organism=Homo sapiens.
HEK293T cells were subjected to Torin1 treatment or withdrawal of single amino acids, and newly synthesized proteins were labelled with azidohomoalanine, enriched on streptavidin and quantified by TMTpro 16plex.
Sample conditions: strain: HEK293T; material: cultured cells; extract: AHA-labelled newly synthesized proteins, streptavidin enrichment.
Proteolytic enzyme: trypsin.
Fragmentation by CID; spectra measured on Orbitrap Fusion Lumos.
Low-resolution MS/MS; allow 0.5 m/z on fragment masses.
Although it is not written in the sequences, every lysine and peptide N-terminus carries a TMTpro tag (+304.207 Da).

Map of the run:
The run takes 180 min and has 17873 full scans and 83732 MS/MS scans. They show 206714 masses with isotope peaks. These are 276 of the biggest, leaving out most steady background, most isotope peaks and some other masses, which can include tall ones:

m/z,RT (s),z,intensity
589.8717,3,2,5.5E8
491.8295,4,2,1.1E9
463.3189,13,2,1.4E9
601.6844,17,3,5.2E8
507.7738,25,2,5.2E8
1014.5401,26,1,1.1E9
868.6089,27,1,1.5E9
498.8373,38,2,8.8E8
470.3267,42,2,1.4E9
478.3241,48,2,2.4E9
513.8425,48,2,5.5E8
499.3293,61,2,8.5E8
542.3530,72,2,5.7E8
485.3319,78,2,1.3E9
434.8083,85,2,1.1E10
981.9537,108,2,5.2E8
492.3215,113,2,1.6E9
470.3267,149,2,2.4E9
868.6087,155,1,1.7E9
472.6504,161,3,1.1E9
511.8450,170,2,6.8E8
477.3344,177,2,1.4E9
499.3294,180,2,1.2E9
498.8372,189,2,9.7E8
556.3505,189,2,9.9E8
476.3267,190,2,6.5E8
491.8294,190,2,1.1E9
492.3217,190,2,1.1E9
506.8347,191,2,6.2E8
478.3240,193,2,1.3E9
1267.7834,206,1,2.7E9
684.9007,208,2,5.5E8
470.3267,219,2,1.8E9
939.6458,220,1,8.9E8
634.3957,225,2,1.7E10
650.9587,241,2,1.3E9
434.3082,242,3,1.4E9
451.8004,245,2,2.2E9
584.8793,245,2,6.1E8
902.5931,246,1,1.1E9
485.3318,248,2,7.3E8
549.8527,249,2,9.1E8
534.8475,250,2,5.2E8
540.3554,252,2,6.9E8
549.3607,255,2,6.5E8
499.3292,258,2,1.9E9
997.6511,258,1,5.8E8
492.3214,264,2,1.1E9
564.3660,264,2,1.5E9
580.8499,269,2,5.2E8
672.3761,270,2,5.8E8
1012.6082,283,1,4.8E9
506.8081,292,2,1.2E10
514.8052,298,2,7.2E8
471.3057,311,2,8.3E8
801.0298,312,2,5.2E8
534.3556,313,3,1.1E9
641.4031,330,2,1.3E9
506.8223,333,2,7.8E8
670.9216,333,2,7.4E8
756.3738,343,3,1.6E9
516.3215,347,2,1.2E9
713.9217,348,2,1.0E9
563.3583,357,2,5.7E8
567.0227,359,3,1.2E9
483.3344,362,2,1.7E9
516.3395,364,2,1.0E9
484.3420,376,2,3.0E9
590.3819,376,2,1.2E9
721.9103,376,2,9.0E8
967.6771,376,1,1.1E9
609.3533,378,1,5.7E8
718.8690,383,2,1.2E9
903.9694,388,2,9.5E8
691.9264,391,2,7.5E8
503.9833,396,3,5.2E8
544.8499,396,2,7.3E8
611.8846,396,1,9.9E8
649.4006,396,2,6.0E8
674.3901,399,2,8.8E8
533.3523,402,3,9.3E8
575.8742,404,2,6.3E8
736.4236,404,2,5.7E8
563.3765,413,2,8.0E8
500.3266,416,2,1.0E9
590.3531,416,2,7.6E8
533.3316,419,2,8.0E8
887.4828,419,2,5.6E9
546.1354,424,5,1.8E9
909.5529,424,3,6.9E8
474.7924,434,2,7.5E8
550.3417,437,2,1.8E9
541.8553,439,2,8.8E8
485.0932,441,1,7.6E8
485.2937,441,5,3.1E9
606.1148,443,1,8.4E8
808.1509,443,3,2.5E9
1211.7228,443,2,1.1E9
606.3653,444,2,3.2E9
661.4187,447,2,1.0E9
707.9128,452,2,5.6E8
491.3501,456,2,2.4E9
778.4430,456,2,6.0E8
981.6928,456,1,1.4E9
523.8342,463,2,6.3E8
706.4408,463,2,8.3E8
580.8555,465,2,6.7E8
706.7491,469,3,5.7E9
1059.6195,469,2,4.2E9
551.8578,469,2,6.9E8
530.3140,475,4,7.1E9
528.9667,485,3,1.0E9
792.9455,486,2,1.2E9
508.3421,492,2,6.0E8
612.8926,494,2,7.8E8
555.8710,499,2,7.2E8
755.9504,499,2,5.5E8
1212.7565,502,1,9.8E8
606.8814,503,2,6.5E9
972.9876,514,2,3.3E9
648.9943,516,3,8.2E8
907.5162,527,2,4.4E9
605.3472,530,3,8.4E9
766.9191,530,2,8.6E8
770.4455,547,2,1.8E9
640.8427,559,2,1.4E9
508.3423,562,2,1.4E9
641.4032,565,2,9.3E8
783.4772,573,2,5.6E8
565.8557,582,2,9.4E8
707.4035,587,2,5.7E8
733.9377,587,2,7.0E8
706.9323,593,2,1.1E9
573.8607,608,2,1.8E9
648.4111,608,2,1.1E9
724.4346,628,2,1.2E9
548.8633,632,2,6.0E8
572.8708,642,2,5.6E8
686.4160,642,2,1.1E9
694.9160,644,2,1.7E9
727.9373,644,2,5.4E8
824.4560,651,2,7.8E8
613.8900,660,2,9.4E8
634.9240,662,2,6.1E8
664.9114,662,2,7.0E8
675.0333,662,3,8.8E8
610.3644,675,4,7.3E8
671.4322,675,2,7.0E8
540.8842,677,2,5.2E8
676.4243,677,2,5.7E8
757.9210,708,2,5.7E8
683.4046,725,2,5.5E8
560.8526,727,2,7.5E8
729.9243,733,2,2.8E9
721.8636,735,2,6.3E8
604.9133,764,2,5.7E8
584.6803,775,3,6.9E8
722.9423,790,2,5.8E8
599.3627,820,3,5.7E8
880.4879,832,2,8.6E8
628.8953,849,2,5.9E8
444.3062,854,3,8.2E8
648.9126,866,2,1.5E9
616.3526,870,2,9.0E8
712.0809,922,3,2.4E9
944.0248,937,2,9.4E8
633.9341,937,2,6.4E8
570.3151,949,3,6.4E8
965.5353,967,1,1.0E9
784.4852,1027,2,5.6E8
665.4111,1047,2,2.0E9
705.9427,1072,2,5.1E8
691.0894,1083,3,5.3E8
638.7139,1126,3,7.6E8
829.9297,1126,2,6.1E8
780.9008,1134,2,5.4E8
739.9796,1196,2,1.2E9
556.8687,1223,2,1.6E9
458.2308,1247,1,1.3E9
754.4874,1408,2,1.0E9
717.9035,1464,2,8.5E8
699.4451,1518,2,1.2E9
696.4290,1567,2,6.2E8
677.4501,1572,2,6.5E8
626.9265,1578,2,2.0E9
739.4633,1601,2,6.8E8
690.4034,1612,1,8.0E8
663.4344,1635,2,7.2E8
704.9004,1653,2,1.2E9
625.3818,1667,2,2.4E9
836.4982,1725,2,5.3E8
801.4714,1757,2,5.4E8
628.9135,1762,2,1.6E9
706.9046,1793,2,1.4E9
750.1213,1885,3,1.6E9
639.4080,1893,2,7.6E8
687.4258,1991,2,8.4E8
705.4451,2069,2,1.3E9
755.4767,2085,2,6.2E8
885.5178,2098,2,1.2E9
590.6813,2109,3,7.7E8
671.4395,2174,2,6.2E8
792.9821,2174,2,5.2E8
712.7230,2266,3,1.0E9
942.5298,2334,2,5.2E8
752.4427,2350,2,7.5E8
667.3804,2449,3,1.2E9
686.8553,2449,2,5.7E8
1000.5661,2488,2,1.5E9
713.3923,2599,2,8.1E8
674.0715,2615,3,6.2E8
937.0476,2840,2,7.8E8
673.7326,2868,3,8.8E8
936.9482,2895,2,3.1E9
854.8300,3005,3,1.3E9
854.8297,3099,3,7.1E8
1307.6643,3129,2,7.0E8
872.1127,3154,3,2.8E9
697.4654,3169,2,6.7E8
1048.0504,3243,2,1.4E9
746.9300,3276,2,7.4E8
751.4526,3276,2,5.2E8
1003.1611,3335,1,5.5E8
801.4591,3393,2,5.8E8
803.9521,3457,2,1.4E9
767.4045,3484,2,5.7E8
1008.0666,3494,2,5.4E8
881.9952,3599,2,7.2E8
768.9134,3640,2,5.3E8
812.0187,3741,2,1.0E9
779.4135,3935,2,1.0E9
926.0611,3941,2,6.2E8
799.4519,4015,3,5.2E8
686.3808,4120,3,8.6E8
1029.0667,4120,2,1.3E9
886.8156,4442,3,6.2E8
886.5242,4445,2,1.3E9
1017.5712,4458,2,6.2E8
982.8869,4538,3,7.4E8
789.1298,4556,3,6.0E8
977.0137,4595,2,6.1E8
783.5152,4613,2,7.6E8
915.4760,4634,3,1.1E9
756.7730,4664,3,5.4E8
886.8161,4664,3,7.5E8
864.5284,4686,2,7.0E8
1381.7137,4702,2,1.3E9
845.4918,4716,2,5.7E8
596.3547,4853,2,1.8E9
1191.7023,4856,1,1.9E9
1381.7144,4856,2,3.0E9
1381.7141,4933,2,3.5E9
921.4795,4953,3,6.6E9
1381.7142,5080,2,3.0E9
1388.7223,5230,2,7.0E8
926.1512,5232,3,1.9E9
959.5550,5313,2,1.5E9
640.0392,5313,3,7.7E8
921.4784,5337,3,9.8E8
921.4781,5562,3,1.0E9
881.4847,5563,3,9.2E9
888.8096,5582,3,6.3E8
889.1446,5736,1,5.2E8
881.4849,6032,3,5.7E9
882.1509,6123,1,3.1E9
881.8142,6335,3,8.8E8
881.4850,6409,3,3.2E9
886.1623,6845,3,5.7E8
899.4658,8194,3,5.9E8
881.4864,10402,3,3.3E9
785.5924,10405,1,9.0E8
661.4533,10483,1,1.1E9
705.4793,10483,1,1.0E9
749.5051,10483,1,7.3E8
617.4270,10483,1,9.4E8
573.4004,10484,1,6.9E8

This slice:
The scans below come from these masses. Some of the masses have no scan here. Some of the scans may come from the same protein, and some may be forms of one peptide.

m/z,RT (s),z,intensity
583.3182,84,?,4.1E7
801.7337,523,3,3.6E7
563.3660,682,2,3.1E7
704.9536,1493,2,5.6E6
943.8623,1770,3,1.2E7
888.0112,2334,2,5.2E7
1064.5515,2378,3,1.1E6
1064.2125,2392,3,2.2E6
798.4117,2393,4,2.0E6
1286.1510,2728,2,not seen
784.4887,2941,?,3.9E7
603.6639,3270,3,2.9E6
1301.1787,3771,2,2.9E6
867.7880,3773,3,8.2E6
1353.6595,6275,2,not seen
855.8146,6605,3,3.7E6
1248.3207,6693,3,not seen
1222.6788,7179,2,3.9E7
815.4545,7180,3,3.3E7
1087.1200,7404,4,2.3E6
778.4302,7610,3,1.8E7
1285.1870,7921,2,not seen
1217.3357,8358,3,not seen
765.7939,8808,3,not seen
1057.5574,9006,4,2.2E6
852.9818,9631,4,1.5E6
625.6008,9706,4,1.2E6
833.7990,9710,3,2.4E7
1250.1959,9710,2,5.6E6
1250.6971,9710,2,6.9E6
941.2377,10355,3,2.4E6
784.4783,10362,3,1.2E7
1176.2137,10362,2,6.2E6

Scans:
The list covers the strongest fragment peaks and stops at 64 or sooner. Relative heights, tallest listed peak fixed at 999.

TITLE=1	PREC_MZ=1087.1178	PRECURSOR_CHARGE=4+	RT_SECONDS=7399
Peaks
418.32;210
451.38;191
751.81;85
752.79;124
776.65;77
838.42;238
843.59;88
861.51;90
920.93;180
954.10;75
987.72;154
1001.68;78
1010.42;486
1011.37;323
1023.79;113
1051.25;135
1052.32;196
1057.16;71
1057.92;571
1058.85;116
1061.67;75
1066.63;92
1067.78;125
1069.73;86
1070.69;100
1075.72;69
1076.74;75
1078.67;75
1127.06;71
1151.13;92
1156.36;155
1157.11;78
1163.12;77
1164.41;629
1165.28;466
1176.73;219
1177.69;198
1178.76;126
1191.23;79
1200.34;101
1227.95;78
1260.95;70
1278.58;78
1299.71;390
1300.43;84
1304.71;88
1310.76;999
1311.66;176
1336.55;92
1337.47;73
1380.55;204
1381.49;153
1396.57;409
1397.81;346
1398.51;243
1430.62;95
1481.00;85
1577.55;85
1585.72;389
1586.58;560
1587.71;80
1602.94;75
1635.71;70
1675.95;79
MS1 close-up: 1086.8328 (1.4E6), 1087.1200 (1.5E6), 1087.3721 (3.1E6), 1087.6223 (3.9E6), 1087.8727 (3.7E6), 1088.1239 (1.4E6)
Best match: IPNTSLFVPLTVKPQGPSADGDVGAELTRPLDK (probable)
Protein: ATP-dependent RNA helicase SUPV3L1, mitochondrial (SUPV3L1, Q8IYB8)
Peak identities:
b1: 418.32
y1: 451.38
y21^3+: 920.93
b13^2+: 1010.42
b16^2+: 1151.13
y20^2+: 1164.41
b8: 1176.73
b8 13C: 1177.69
b31^3+: 1260.95
b19^2+: 1278.58
b20^2+: 1336.55
y21^2+: 1380.55
y25^2+: 1585.72

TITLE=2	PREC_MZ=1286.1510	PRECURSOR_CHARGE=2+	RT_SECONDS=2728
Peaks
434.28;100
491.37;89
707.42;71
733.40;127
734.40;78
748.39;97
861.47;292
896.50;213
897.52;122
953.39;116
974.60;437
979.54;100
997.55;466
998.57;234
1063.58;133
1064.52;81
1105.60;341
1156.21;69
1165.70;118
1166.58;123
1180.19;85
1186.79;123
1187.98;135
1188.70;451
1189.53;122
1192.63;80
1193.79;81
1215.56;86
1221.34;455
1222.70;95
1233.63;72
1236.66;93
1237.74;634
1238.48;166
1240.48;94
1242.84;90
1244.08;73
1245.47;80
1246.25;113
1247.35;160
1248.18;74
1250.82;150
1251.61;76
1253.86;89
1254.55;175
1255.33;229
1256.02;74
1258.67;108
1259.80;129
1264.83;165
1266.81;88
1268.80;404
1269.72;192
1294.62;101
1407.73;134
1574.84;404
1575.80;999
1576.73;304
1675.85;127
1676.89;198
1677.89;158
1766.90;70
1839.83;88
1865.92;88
Best match: EAGGNYTPALTEQEVYAQVAR (probable)
Protein: Paired amphipathic helix protein Sin3a (SIN3A, Q96ST3)
Peak identities:
b1: 434.28
y6: 707.42
b5: 733.40
b5 13C: 734.40
b6: 896.50
b6 13C: 897.52
b7-H2O: 979.54
b7: 997.55
b7 13C: 998.57
y9: 1063.58
y9 13C: 1064.52
b9: 1165.70
y10: 1192.63
y14: 1574.84
y15: 1675.85

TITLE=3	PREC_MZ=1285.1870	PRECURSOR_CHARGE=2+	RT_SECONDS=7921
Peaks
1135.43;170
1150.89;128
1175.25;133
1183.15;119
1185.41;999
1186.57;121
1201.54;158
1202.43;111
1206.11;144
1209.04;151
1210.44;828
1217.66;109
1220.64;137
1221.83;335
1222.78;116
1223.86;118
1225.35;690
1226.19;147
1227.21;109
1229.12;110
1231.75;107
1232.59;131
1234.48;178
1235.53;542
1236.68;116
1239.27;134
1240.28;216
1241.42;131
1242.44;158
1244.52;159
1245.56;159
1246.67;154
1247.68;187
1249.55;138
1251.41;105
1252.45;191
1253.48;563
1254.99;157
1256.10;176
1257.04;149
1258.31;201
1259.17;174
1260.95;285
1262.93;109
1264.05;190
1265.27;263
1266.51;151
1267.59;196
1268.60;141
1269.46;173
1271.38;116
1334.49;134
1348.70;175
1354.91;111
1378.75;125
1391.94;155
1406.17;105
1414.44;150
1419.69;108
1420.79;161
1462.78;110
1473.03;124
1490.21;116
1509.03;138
Best match: NADMQEELIASLEEQLK (uncertain)
Protein: Pogo transposable element with ZNF domain (POGZ, Q7Z3K3), if the peptide is right
Peak identities:
y8: 1221.83
y8 13C: 1222.78
b8: 1235.53
b8 13C: 1236.68
b9: 1348.70
b10: 1419.69

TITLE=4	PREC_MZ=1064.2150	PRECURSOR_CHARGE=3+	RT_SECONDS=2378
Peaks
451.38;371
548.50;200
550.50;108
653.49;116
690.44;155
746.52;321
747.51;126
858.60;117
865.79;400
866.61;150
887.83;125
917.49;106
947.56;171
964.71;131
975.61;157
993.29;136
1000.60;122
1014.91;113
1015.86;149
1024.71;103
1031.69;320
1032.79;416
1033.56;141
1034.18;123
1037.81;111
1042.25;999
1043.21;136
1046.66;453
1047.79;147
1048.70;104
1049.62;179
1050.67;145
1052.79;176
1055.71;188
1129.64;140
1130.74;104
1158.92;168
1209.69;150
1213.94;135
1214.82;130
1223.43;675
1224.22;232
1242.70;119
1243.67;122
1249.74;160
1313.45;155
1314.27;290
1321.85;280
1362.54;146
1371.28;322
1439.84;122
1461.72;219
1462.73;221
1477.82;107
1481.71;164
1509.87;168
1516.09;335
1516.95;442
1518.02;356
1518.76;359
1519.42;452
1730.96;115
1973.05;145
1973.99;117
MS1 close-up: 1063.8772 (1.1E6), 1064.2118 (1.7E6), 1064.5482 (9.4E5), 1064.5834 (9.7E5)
Best match: QEQATEENAGVPVGPHLSLAYEDK (probable)
Protein: Paired amphipathic helix protein Sin3a (SIN3A, Q96ST3)
Peak identities:
y1: 451.38
b9^2+ or y16^3+: 653.49
b3: 690.44
y4: 858.60
y13^2+: 865.79
b17^2+: 1031.69
y6: 1042.25
y6 13C: 1043.21
y7: 1129.64
y7 13C: 1130.74
y8: 1242.70
b22^2+: 1313.45
b10: 1362.54
b11: 1461.72
b11 13C: 1462.73

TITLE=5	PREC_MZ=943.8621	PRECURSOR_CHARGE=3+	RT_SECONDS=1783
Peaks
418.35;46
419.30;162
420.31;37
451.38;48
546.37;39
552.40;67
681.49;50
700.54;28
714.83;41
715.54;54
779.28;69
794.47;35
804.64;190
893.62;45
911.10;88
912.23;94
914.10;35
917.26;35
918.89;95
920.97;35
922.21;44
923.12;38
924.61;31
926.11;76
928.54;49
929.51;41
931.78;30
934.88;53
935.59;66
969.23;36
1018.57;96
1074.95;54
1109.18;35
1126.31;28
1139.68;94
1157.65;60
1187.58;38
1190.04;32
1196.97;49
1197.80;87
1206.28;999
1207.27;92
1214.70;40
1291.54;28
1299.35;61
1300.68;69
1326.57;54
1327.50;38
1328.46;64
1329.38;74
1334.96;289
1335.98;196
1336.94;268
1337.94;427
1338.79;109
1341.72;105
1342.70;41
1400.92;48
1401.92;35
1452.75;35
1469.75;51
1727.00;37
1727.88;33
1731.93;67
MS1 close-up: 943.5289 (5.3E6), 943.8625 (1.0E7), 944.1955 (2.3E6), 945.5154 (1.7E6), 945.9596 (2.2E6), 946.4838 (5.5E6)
Best match: NPPNQSSN(+0.98)ERPPSLLVIETK (outside chance); else NPPNQ(+0.98)SSNERPPSLLVIETK (outside chance); else NPPN(+0.98)QSSNERPPSLLVIETK (outside chance)
Protein: U2 snRNP-associated SURP motif-containing protein (U2SURP, O15042), if the peptide is right
Peak identities (best match):
b1: 419.30
b1 13C: 420.31
y1: 451.38
y2: 552.40
y3: 681.49
b10^2+: 715.54
y11^2+: 779.28
y4: 794.47
y19^3+: 804.64
y5: 893.62
b14^2+: 912.23
b6-H2O: 924.61
b15^2+: 969.23
b16^2+: 1018.57
y17^2+: 1109.18
b18^2+: 1139.68
y18^2+: 1157.65
y19^2+: 1206.28
y10: 1400.92
y10 13C: 1401.92

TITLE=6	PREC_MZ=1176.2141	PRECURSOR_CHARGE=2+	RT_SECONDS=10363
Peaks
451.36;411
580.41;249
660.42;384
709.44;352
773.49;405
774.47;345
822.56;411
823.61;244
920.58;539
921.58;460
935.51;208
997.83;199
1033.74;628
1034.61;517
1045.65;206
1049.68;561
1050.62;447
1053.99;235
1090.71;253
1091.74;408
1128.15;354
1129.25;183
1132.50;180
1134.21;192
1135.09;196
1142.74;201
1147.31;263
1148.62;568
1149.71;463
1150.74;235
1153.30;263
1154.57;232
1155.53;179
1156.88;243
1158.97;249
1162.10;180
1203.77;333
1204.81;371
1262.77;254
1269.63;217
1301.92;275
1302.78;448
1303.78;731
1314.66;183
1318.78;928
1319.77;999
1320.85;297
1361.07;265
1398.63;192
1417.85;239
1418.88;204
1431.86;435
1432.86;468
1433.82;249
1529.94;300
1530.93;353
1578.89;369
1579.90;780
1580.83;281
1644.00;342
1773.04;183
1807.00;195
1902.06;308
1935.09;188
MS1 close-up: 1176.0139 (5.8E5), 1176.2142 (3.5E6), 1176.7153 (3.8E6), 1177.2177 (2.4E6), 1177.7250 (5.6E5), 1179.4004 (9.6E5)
Best match: LQNIFLGLVNIIEEK (secure)
Protein: U2 snRNP-associated SURP motif-containing protein (U2SURP, O15042)
Peak identities:
y1: 451.36
y2: 580.41
b3: 660.42
y3: 709.44
b4: 773.49
y4: 822.56
y4 13C: 823.61
b5: 920.58
y5: 935.51
b6: 1033.74
b6 13C: 1034.61
y6: 1049.68
y6 13C: 1050.62
b7: 1090.71
y7: 1148.62
y7 13C: 1149.71
b8: 1203.77
b9: 1302.78
y9: 1318.78
y10: 1431.86
y10 13C: 1432.86
b11: 1529.94
b11 13C: 1530.93
y11: 1578.89

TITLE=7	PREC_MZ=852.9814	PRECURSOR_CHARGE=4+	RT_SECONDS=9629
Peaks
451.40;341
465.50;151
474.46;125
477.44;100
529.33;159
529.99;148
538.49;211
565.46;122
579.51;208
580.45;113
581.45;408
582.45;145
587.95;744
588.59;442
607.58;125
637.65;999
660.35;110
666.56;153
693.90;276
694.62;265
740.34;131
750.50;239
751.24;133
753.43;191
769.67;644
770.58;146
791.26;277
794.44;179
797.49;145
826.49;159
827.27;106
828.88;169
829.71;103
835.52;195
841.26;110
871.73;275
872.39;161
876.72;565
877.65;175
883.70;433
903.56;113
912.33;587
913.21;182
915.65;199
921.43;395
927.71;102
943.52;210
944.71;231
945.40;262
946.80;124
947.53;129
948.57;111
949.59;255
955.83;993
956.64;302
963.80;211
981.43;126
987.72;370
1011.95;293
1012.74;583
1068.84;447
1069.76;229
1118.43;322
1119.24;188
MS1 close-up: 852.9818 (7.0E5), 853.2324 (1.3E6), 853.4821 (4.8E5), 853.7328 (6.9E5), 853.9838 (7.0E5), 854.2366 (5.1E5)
Best match: YLPPATQVVLISATLPHEILEMTNK with a sodium ion in place of a proton (+21.982 Da) (unlocalised) (probable)
Protein: Eukaryotic initiation factor 4A-III (EIF4A3, P38919)
Peak identities:
y1: 451.40
y2: 565.46
b2: 581.45
b2 13C: 582.45
y7^2+ or b8^2+: 587.95
y14^3+ or b9^2+: 637.65
b3-H2O: 660.35
y3: 666.56
y10^2+: 769.67
y4: 797.49
y12^2+: 876.72
y13^2+: 912.33
b6: 947.53
y14^2+: 955.83
y15^2+: 1011.95
y16^2+: 1068.84
b18^2+ or y17^2+: 1118.43

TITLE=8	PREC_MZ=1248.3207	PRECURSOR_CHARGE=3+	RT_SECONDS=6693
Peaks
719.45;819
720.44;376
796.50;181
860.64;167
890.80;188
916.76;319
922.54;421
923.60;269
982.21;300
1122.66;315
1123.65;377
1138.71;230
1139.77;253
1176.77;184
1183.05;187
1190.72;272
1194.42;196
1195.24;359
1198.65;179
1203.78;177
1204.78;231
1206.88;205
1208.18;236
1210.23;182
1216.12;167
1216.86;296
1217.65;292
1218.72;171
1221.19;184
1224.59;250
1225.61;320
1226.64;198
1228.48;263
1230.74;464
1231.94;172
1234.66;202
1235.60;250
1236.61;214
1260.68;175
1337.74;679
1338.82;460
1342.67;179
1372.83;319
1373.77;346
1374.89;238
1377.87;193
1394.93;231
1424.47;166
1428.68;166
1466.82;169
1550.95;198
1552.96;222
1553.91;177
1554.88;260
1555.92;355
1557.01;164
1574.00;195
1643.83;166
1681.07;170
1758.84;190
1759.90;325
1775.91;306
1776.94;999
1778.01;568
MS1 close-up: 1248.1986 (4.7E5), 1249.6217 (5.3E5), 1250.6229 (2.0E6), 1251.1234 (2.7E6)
Best match: FETNPEDSPADQTLIVQSQPVEVIYDAK with an M+1 precursor (uncertain); else FETN(+0.98)PEDSPADQTLIVQSQPVEVIYDAK (outside chance)
Protein: Intermembrane lipid transfer protein VPS13C (VPS13C, Q709C8), if the peptide is right
Peak identities (best match):
b4: 796.50
b14-H2O^2+: 916.76
b15^2+: 982.21
b8: 1224.59
y9: 1337.74
y9 13C: 1338.82
y11: 1552.96
y11 13C: 1553.91
y12: 1681.07

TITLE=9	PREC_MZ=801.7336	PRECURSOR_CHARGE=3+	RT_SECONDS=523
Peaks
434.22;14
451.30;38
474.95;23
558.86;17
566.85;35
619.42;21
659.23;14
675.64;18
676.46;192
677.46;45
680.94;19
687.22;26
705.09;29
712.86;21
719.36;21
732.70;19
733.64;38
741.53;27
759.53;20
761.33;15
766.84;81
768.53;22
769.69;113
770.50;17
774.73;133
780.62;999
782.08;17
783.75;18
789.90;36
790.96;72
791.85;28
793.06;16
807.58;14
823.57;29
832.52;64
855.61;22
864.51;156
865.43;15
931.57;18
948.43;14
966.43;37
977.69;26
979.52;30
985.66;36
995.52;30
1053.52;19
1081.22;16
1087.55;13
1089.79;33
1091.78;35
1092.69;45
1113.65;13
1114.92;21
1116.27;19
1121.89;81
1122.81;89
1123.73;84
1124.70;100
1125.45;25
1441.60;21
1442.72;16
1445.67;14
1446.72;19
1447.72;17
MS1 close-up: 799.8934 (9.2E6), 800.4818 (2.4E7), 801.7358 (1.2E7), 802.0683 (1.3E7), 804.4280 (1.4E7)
Best match: EANFTVSSMHGDM(+15.99)PQK (favoured); else EANFTVSSM(+15.99)HGDMPQK (outside chance)
Protein: Eukaryotic initiation factor 4A-III (EIF4A3, P38919)
Peak identities (best match):
y1: 451.30
y7^2+: 566.85
b3: 619.42
y3: 676.46
y3 13C: 677.46
b10^2+: 705.09
y10^2+: 719.36
b11^2+: 733.64
b12^2+: 790.96
y4: 823.57
b13^2+: 864.51
b6: 966.43
y15^2+: 985.66
y6: 995.52

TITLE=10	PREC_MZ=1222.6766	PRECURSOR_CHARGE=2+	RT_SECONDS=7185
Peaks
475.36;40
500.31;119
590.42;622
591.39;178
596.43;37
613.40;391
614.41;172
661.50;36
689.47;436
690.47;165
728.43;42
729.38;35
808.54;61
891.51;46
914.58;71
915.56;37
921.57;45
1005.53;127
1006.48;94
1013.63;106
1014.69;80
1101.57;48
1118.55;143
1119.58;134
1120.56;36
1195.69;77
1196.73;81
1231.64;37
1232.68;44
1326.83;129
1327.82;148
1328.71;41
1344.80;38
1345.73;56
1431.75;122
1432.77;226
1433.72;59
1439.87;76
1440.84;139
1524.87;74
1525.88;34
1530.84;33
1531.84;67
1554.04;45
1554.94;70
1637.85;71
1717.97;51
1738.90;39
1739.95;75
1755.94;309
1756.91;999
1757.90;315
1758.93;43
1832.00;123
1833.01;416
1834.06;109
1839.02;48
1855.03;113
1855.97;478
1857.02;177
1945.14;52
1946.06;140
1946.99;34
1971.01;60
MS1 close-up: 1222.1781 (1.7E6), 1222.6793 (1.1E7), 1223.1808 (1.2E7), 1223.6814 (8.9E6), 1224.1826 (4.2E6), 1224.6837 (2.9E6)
Best match: GLDVPQVSLIINYDLPNNR (secure)
Protein: Eukaryotic initiation factor 4A-III (EIF4A3, P38919)
Peak identities:
b2: 475.36
y4: 500.31
b3: 590.42
b3 13C: 591.39
y5-NH3: 596.43
y5: 613.40
y5 13C: 614.41
a4: 661.50
b4: 689.47
b4 13C: 690.47
y6: 728.43
y7: 891.51
b6: 914.58
b6 13C: 915.56
y8: 1005.53
y8 13C: 1006.48
b7: 1013.63
b7 13C: 1014.69
y9-NH3: 1101.57
y9: 1118.55
b9-H2O: 1195.69
b9-NH3: 1196.73
y10: 1231.64
b10: 1326.83
y11-NH3: 1327.82
y11-NH3 13C: 1328.71
y11: 1344.80
y12: 1431.75
b11: 1439.87
y13: 1530.84
b12: 1554.04
y15-NH3: 1738.90
y15: 1755.94
b14: 1832.00
y16: 1855.03
b15: 1945.14

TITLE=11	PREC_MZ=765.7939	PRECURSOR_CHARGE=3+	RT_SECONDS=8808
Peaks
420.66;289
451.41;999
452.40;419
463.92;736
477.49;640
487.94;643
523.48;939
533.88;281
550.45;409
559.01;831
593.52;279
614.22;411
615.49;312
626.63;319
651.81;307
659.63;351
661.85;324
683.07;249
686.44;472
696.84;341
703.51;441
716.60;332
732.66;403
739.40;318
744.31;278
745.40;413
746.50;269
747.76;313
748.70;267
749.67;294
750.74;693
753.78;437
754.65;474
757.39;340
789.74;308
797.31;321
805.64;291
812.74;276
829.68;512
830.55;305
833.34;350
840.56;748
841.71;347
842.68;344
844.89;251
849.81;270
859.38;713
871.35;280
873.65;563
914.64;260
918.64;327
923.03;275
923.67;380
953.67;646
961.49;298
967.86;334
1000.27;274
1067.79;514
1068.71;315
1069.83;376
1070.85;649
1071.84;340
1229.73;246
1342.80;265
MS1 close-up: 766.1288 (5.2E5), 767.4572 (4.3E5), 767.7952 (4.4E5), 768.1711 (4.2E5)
Best match: QILEDAAALIIHH(+15.99)VK (probable)
Protein: Paired amphipathic helix protein Sin3a (SIN3A, Q96ST3)
Peak identities:
y1: 451.41
y1 13C: 452.40
b7^2+: 523.48
y6^2+: 533.88
y2: 550.45
b8^2+: 559.01
b9^2+: 615.49
y9^2+: 661.85
y3: 703.51
y11^2+: 754.65
b12^2+: 797.31
y4: 840.56
y4 13C: 841.71
b13^2+: 873.65
b14^2+ or y14-H2O^2+: 923.03
y5: 953.67
b9: 1229.73
b10: 1342.80

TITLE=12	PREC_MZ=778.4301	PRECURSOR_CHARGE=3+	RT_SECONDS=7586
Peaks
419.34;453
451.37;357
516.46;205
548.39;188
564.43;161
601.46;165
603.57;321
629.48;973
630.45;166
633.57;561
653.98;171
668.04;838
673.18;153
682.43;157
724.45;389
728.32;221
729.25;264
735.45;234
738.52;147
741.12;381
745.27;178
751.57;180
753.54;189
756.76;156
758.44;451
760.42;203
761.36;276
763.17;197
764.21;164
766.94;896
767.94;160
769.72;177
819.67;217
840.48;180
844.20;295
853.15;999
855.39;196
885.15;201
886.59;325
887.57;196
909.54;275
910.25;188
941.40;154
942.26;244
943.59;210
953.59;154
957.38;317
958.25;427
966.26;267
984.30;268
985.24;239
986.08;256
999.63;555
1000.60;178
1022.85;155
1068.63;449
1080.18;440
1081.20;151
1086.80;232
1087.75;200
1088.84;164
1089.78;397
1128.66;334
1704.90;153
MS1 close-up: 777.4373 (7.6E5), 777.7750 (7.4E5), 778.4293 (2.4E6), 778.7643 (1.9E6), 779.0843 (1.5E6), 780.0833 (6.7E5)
Best match: NPLPNIDHELQELLIDR (secure)
Protein: RNA-binding protein NOB1 (NOB1, Q9ULX3)
Peak identities:
b1: 419.34
y4 or b2: 516.46
a3: 601.46
b8^2+: 603.57
y5 or b3: 629.48
y10^2+: 633.57
b9^2+: 668.04
b10^2+: 724.45
y12-H2O^2+: 738.52
y6: 758.44
b5: 840.48
b12-H2O^2+ or y14-H2O^2+: 844.20
y14^2+ or b12^2+: 853.15
y7: 886.59
y7 13C: 887.57
y15^2+ or b13^2+: 909.54
b6: 953.59
y16^2+: 958.25
b14^2+: 966.26
y8: 999.63
y8 13C: 1000.60
b15^2+: 1022.85
b7: 1068.63
b16^2+: 1080.18
y9: 1128.66
b12 or y14: 1704.90

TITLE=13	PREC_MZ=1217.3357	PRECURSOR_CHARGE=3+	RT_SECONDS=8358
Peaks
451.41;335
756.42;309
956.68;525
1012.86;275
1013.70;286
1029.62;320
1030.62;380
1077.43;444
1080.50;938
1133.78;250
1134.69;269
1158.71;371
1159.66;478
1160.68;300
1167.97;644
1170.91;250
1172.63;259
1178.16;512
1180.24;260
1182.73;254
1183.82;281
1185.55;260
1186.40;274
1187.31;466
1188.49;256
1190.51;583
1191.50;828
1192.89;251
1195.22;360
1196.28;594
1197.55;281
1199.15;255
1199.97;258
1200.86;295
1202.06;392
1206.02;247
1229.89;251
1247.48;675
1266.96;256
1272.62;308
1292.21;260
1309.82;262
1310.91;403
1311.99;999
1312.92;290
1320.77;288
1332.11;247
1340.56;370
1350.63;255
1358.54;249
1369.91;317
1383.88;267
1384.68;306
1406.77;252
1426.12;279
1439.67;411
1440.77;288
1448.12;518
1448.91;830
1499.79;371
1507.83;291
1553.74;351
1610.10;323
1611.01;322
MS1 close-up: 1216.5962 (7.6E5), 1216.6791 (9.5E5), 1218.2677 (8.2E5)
Best match: KADLNTITESSAALQNLIEGSEPILEER (probable)
Protein: Utrophin (UTRN, P46939)
Peak identities:
y6: 756.42
b14^2+: 1012.86
y9: 1029.62
b16^2+: 1133.78
y21-H2O^2+: 1134.69
y10: 1158.71
b17^2+: 1190.51
y22^2+: 1199.97
y12: 1384.68
b22^2+: 1448.12

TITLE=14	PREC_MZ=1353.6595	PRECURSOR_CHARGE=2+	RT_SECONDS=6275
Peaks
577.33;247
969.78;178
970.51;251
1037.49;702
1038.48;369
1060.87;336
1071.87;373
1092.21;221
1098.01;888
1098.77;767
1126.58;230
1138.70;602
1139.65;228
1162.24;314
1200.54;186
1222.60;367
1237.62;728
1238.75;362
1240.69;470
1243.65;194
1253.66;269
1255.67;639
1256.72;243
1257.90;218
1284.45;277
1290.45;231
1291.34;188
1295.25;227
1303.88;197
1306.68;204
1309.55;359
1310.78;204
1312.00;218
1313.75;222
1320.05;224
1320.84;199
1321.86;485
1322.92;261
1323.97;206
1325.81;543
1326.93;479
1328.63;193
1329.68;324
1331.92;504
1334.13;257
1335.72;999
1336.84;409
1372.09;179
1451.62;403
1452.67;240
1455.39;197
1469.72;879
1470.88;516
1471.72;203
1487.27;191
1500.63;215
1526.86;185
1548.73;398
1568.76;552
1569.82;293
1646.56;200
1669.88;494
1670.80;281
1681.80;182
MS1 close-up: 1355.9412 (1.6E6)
Best match: VEFETSEEVDVTPTFDTMGLR (probable)
Protein: Eukaryotic initiation factor 4A-III (EIF4A3, P38919)
Peak identities:
y5: 577.33
y9: 1037.49
y9 13C: 1038.48
b7: 1126.58
y10: 1138.70
y10 13C: 1139.65
y11: 1237.62
y11 13C: 1238.75
b8: 1255.67
b8 13C: 1256.72
y13: 1451.62
y13 13C: 1452.67
b10: 1469.72
b10 13C: 1470.88
b11: 1568.76
b11 13C: 1569.82
b12: 1669.88
b12 13C: 1670.80

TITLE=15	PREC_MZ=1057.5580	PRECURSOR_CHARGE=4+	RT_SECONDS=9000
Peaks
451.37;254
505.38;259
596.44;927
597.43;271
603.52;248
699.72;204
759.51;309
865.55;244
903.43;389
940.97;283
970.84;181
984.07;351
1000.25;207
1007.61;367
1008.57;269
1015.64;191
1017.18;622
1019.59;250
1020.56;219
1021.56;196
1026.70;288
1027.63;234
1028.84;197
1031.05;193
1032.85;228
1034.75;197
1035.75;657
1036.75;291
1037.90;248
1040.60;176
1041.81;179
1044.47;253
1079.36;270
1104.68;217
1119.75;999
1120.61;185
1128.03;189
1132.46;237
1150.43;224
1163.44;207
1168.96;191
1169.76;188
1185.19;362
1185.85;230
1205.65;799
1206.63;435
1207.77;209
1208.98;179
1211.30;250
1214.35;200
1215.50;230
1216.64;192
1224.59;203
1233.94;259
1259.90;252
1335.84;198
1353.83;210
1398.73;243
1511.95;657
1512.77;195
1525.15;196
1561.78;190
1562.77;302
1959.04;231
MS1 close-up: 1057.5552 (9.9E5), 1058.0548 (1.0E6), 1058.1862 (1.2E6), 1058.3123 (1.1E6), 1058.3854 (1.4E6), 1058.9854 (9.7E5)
Best match: TVPVSSNDTPPSALQEAAPLTSSMDPLPVFLYPPVQR with an M+1 precursor (probable)
Protein: Pogo transposable element with ZNF domain (POGZ, Q7Z3K3)
Peak identities:
b2: 505.38
y5: 596.44
y5 13C: 597.43
b9^2+: 603.52
y6: 759.51
b17^2+: 1000.25
y8: 1019.59
b18-H2O^2+: 1026.70
b18^2+: 1035.75
y19^2+: 1079.36
b8: 1104.68
y21^2+: 1150.43
b9: 1205.65
b9 13C: 1206.63
y29^2+: 1561.78

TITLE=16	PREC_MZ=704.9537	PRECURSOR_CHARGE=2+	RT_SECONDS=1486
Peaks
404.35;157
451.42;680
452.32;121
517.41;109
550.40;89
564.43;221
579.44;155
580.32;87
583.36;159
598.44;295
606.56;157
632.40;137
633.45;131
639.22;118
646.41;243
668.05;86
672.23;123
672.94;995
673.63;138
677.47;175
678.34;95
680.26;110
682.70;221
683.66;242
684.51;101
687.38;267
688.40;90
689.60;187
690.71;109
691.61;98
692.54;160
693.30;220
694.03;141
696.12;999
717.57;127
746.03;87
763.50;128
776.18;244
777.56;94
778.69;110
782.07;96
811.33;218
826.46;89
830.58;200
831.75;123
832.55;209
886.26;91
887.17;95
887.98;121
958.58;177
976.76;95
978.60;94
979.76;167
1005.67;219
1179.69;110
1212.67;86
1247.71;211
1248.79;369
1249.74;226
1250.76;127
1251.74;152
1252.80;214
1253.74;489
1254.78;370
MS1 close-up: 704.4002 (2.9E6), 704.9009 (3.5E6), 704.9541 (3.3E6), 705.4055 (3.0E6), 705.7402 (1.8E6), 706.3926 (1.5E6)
Best match: VLEAIQK (secure)
Protein: Paired amphipathic helix protein Sin3a (SIN3A, Q96ST3)
Peak identities:
b1: 404.35
y1: 451.42
y1 13C: 452.32
b2: 517.41
y2: 579.44
b3: 646.41
y3: 692.54
precursor-H2O^2+: 696.12
b4: 717.57
y4: 763.50
b5: 830.58
b5 13C: 831.75
b6: 958.58
y6: 1005.67

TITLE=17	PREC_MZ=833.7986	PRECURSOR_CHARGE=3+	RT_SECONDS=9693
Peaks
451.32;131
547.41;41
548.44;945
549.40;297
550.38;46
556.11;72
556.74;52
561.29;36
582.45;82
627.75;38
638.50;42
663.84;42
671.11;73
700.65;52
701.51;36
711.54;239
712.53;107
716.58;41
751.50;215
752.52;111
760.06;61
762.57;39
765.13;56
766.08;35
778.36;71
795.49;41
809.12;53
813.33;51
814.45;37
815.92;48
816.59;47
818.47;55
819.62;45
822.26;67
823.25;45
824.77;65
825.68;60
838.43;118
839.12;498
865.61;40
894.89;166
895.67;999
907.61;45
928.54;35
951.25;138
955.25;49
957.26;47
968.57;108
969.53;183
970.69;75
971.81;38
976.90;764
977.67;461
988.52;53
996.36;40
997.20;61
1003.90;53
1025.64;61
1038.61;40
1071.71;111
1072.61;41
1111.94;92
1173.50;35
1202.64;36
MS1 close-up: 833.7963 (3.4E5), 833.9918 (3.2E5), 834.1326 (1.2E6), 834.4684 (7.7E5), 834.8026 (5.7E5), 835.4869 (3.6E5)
Best match: YGLIPEEFFQFLYPK (secure)
Protein: ATP synthase peripheral stalk subunit b, mitochondrial (ATP5PB, P24539)
Peak identities:
y1: 451.32
y2: 548.44
y2 13C: 549.40
b3: 638.50
y3: 711.54
y3 13C: 712.53
b4: 751.50
b4 13C: 752.52
b11^2+: 838.43
b12^2+: 894.89
b13^2+: 976.90

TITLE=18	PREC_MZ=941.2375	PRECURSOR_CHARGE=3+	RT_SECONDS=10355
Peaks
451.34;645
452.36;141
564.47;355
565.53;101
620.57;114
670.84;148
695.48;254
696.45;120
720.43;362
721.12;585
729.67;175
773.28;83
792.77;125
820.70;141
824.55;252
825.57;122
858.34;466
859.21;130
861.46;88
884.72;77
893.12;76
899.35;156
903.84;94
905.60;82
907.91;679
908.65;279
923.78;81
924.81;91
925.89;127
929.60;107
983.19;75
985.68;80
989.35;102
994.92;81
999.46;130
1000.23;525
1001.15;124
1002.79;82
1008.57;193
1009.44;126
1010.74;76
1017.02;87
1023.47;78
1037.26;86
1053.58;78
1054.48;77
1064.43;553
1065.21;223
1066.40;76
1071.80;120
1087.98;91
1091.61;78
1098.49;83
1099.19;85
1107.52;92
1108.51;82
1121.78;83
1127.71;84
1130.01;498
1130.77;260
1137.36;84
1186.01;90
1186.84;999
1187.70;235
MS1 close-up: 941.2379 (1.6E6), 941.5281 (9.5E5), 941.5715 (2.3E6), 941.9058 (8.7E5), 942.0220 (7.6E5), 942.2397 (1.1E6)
Best match: IIPAIATTTATVSGLVALEMIK (probable)
Protein: Ubiquitin-like modifier-activating enzyme 6 (UBA6, A0AVT1)
Peak identities:
y1: 451.34
y1 13C: 452.36
y2: 564.47
y2 13C: 565.53
y3: 695.48
y3 13C: 696.45
b12-H2O^2+: 720.43
b12^2+: 729.67
b13^2+: 773.28
y4: 824.55
y4 13C: 825.57
b15^2+: 858.34
b16^2+: 907.91
y6: 1008.57
y6 13C: 1009.44
b19^2+: 1064.43
b20^2+: 1130.01

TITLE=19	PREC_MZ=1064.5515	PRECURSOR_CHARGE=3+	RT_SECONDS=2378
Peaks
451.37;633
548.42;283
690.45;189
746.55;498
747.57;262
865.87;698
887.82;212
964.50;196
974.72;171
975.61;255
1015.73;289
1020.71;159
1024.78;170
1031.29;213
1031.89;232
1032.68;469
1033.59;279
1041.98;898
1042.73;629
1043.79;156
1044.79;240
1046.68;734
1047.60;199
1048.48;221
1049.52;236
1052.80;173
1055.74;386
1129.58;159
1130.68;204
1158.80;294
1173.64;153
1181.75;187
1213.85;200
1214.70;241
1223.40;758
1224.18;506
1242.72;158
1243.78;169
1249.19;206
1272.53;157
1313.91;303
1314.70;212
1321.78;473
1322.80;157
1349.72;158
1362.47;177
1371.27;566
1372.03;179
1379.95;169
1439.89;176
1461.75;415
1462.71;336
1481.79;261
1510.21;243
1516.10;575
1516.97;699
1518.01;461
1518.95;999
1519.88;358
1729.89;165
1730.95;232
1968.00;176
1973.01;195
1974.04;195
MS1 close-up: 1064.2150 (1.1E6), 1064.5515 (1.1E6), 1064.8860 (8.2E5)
Best match: QEQATEEN(+0.98)AGVPVGPHLSLAYEDK (outside chance); else QEQ(+0.98)ATEENAGVPVGPHLSLAYEDK (outside chance); else Q(+0.98)EQATEENAGVPVGPHLSLAYEDK (outside chance)
Protein: Paired amphipathic helix protein Sin3a (SIN3A, Q96ST3), if the peptide is right
Peak identities (best match):
y1: 451.37
y2-H2O: 548.42
b3: 690.45
y13^2+: 865.87
b16^2+: 975.61
b17^2+: 1031.89
y6: 1042.73
y6 13C: 1043.79
y7: 1129.58
b20-H2O^2+: 1158.80
y8: 1242.72
b21^2+: 1249.19
b22^2+: 1313.91
b23^2+: 1371.27
y9: 1379.95
y13: 1729.89

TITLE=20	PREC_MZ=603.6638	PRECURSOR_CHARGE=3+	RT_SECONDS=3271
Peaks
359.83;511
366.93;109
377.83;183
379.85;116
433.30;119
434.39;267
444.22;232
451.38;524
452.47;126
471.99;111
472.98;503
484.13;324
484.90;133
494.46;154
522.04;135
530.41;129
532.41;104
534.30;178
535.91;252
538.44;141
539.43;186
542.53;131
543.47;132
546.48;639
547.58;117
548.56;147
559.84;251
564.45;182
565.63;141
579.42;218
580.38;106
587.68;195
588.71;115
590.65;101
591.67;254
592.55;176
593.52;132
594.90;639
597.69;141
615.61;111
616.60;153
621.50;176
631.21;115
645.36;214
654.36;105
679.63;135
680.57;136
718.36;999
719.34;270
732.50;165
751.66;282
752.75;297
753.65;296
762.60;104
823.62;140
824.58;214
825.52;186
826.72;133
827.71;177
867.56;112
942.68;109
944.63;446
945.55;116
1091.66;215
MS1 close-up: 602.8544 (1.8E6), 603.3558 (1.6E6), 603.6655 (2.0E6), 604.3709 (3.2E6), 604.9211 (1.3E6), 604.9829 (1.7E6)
Best match: LLNLEGFPSGSQSR (probable)
Protein: ATP-dependent RNA helicase SUPV3L1, mitochondrial (SUPV3L1, Q8IYB8)
Peak identities:
y7^2+: 359.83
y8^2+: 433.30
b6^2+: 472.98
y5: 534.30
b7^2+: 546.48
b8^2+: 594.90
y6: 621.50
b3: 645.36
y7: 718.36
y7 13C: 719.34
b6: 944.63
b6 13C: 945.55
b7: 1091.66

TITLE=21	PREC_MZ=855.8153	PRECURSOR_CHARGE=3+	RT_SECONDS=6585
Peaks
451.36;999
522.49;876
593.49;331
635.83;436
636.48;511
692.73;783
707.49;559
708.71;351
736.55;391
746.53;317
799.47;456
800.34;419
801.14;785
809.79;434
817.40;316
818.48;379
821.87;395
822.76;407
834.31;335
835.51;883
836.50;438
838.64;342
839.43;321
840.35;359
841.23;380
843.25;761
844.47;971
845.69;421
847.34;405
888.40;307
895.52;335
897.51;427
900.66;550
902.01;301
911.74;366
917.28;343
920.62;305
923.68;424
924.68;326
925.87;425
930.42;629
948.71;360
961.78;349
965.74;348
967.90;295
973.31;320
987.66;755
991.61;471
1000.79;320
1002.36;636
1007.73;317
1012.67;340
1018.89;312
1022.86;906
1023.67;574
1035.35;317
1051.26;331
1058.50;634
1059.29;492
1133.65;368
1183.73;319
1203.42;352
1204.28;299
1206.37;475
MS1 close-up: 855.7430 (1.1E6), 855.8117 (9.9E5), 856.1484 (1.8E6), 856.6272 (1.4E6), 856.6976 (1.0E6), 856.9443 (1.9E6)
Best match: FDLNEPLHLSFLQNAAK (secure)
Protein: Ubiquitin-like modifier-activating enzyme 6 (UBA6, A0AVT1)
Peak identities:
y1: 451.36
y2: 522.49
y3: 593.49
b8^2+: 635.83
b9^2+: 692.73
y4: 707.49
b11^2+: 809.79
y5: 835.51
y5 13C: 836.50
y6: 948.71
b15^2+: 1022.86
b7: 1133.65

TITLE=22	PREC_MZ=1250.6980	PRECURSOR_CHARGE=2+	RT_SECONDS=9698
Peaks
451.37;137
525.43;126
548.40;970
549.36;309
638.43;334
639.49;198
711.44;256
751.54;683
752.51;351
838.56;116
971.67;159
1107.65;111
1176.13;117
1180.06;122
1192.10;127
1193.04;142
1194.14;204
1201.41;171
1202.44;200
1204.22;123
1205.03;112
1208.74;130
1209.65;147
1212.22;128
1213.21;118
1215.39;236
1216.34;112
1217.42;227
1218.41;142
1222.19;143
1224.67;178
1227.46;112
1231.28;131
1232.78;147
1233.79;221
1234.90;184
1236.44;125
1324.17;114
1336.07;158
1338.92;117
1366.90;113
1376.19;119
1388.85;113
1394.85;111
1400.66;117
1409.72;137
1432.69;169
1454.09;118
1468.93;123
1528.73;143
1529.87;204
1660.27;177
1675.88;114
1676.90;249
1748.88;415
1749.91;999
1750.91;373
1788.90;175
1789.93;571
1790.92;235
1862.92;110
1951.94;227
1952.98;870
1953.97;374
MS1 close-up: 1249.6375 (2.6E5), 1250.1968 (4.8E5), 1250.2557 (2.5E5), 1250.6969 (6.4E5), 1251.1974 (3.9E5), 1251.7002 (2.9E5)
Relative to scan 17, this peptide measures about 1.01 Da heavier. Recurring here: that scan's b3, b4, y1, y2 and y3.
Best match: YGLIPEEFFQ(+0.98)FLYPK (uncertain); else YGLIPEEFFQFLYPK with an M+1 precursor (uncertain)
Protein: ATP synthase peripheral stalk subunit b, mitochondrial (ATP5PB, P24539)
Peak identities (best match):
y1: 451.37
b2: 525.43
y2: 548.40
y2 13C: 549.36
b3: 638.43
y3: 711.44
b4: 751.54
b4 13C: 752.51
y5: 971.67
y8: 1394.85
b9: 1400.66
b10: 1529.87
b11: 1676.90
y11: 1749.91
y11 13C: 1750.91
b12: 1789.93
b12 13C: 1790.92
y12: 1862.92
b13: 1952.98
b13 13C: 1953.97

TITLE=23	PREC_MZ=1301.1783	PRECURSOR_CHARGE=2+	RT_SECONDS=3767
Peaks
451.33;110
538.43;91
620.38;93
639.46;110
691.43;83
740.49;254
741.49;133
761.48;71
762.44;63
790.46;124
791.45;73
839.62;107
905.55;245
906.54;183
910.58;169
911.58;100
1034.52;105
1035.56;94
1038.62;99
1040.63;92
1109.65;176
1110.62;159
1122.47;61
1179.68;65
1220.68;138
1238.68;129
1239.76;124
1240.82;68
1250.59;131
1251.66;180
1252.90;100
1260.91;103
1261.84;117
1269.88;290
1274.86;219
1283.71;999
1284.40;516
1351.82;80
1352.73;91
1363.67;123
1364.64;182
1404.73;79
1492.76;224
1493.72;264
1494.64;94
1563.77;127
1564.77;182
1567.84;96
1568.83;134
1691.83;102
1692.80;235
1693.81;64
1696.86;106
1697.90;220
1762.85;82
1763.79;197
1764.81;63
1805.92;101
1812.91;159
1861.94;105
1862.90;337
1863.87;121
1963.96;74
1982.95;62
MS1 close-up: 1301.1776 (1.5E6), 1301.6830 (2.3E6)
Best match: WEAVDESELEAQAVTTSK (secure)
Protein: U2 snRNP-associated SURP motif-containing protein (U2SURP, O15042)
Peak identities:
y1: 451.33
y2: 538.43
b2: 620.38
y3: 639.46
b3: 691.43
y4: 740.49
y4 13C: 741.49
b4: 790.46
b4 13C: 791.45
y5: 839.62
b5: 905.55
y6: 910.58
y6 13C: 911.58
b6: 1034.52
y7: 1038.62
y8: 1109.65
y9-H2O: 1220.68
y9: 1238.68
y9 13C: 1239.76
b8: 1250.59
y10: 1351.82
b9: 1363.67
b10: 1492.76
b11: 1563.77
y12: 1567.84
b12: 1691.83
y13: 1696.86
b13: 1762.85
b14: 1861.94
y16-H2O: 1963.96

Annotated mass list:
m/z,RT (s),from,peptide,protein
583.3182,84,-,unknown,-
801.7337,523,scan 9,EANFTVSSMHGDM(+15.99)PQK (site uncertain),EIF4A3
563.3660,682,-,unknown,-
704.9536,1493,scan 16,VLEAIQK,SIN3A
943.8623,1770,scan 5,NPPNQSSN(+0.98)ERPPSLLVIETK (only a guess),"U2SURP, if the peptide is right"
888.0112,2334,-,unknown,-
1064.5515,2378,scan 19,QEQATEEN(+0.98)AGVPVGPHLSLAYEDK (only a guess),"SIN3A, if the peptide is right"
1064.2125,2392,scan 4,QEQATEENAGVPVGPHLSLAYEDK,SIN3A
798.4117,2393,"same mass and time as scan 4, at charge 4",QEQATEENAGVPVGPHLSLAYEDK,SIN3A
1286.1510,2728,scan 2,EAGGNYTPALTEQEVYAQVAR,SIN3A
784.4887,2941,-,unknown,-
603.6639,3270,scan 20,LLNLEGFPSGSQSR,SUPV3L1
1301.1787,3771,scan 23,WEAVDESELEAQAVTTSK,U2SURP
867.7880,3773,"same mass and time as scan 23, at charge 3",WEAVDESELEAQAVTTSK,U2SURP
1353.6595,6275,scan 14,VEFETSEEVDVTPTFDTMGLR,EIF4A3
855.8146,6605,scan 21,FDLNEPLHLSFLQNAAK,UBA6
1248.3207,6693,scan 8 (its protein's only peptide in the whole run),FETNPEDSPADQTLIVQSQPVEVIYDAK with an M+1 precursor (only a guess),"VPS13C, if the peptide is right (rests on one peptide)"
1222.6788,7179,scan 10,GLDVPQVSLIINYDLPNNR,EIF4A3
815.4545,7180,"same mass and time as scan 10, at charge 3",GLDVPQVSLIINYDLPNNR,EIF4A3
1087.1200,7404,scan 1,IPNTSLFVPLTVKPQGPSADGDVGAELTRPLDK,SUPV3L1
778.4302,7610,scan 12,NPLPNIDHELQELLIDR,NOB1
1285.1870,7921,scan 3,NADMQEELIASLEEQLK (uncertain),"POGZ, if the peptide is right"
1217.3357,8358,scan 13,KADLNTITESSAALQNLIEGSEPILEER,UTRN
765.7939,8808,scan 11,QILEDAAALIIHH(+15.99)VK,SIN3A
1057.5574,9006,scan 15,TVPVSSNDTPPSALQEAAPLTSSMDPLPVFLYPPVQR with an M+1 precursor,POGZ
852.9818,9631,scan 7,YLPPATQVVLISATLPHEILEMTNK with a sodium ion in place of a proton (+21.982 Da); the site is not settled,EIF4A3
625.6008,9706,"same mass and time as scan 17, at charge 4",YGLIPEEFFQFLYPK,ATP5PB
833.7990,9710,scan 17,YGLIPEEFFQFLYPK,ATP5PB
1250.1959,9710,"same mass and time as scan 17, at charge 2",YGLIPEEFFQFLYPK,ATP5PB
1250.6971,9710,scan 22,YGLIPEEFFQ(+0.98)FLYPK (uncertain),ATP5PB
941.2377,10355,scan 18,IIPAIATTTATVSGLVALEMIK,UBA6
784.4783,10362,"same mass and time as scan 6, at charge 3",LQNIFLGLVNIIEEK,U2SURP
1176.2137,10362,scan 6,LQNIFLGLVNIIEEK,U2SURP

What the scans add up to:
- Scans 1 and 20: 2 peptides of ATP-dependent RNA helicase SUPV3L1, mitochondrial (SUPV3L1, Q8IYB8). These scans cover residues 58-90 and 685-698 of its 786 residues.
- Scans 2, 4, 11 and 16: 4 peptides of Paired amphipathic helix protein Sin3a (SIN3A, Q96ST3). These scans cover residues 344-364, 632-638 and 761-799 of its 1273 residues. Scan 19 may belong here too.
- Scans 6 and 23: 2 peptides of U2 snRNP-associated SURP motif-containing protein (U2SURP, O15042). These scans cover residues 671-685 and 761-778 of its 1029 residues. Scan 5 may belong here too.
- Scans 7, 9, 10 and 14: 4 peptides of Eukaryotic initiation factor 4A-III (EIF4A3, P38919). These scans cover residues 26-46, 207-231, 299-314 and 340-358 of its 411 residues.
- Scans 18 and 21: 2 peptides of Ubiquitin-like modifier-activating enzyme 6 (UBA6, A0AVT1). These scans cover residues 747-763 and 890-911 of its 1052 residues.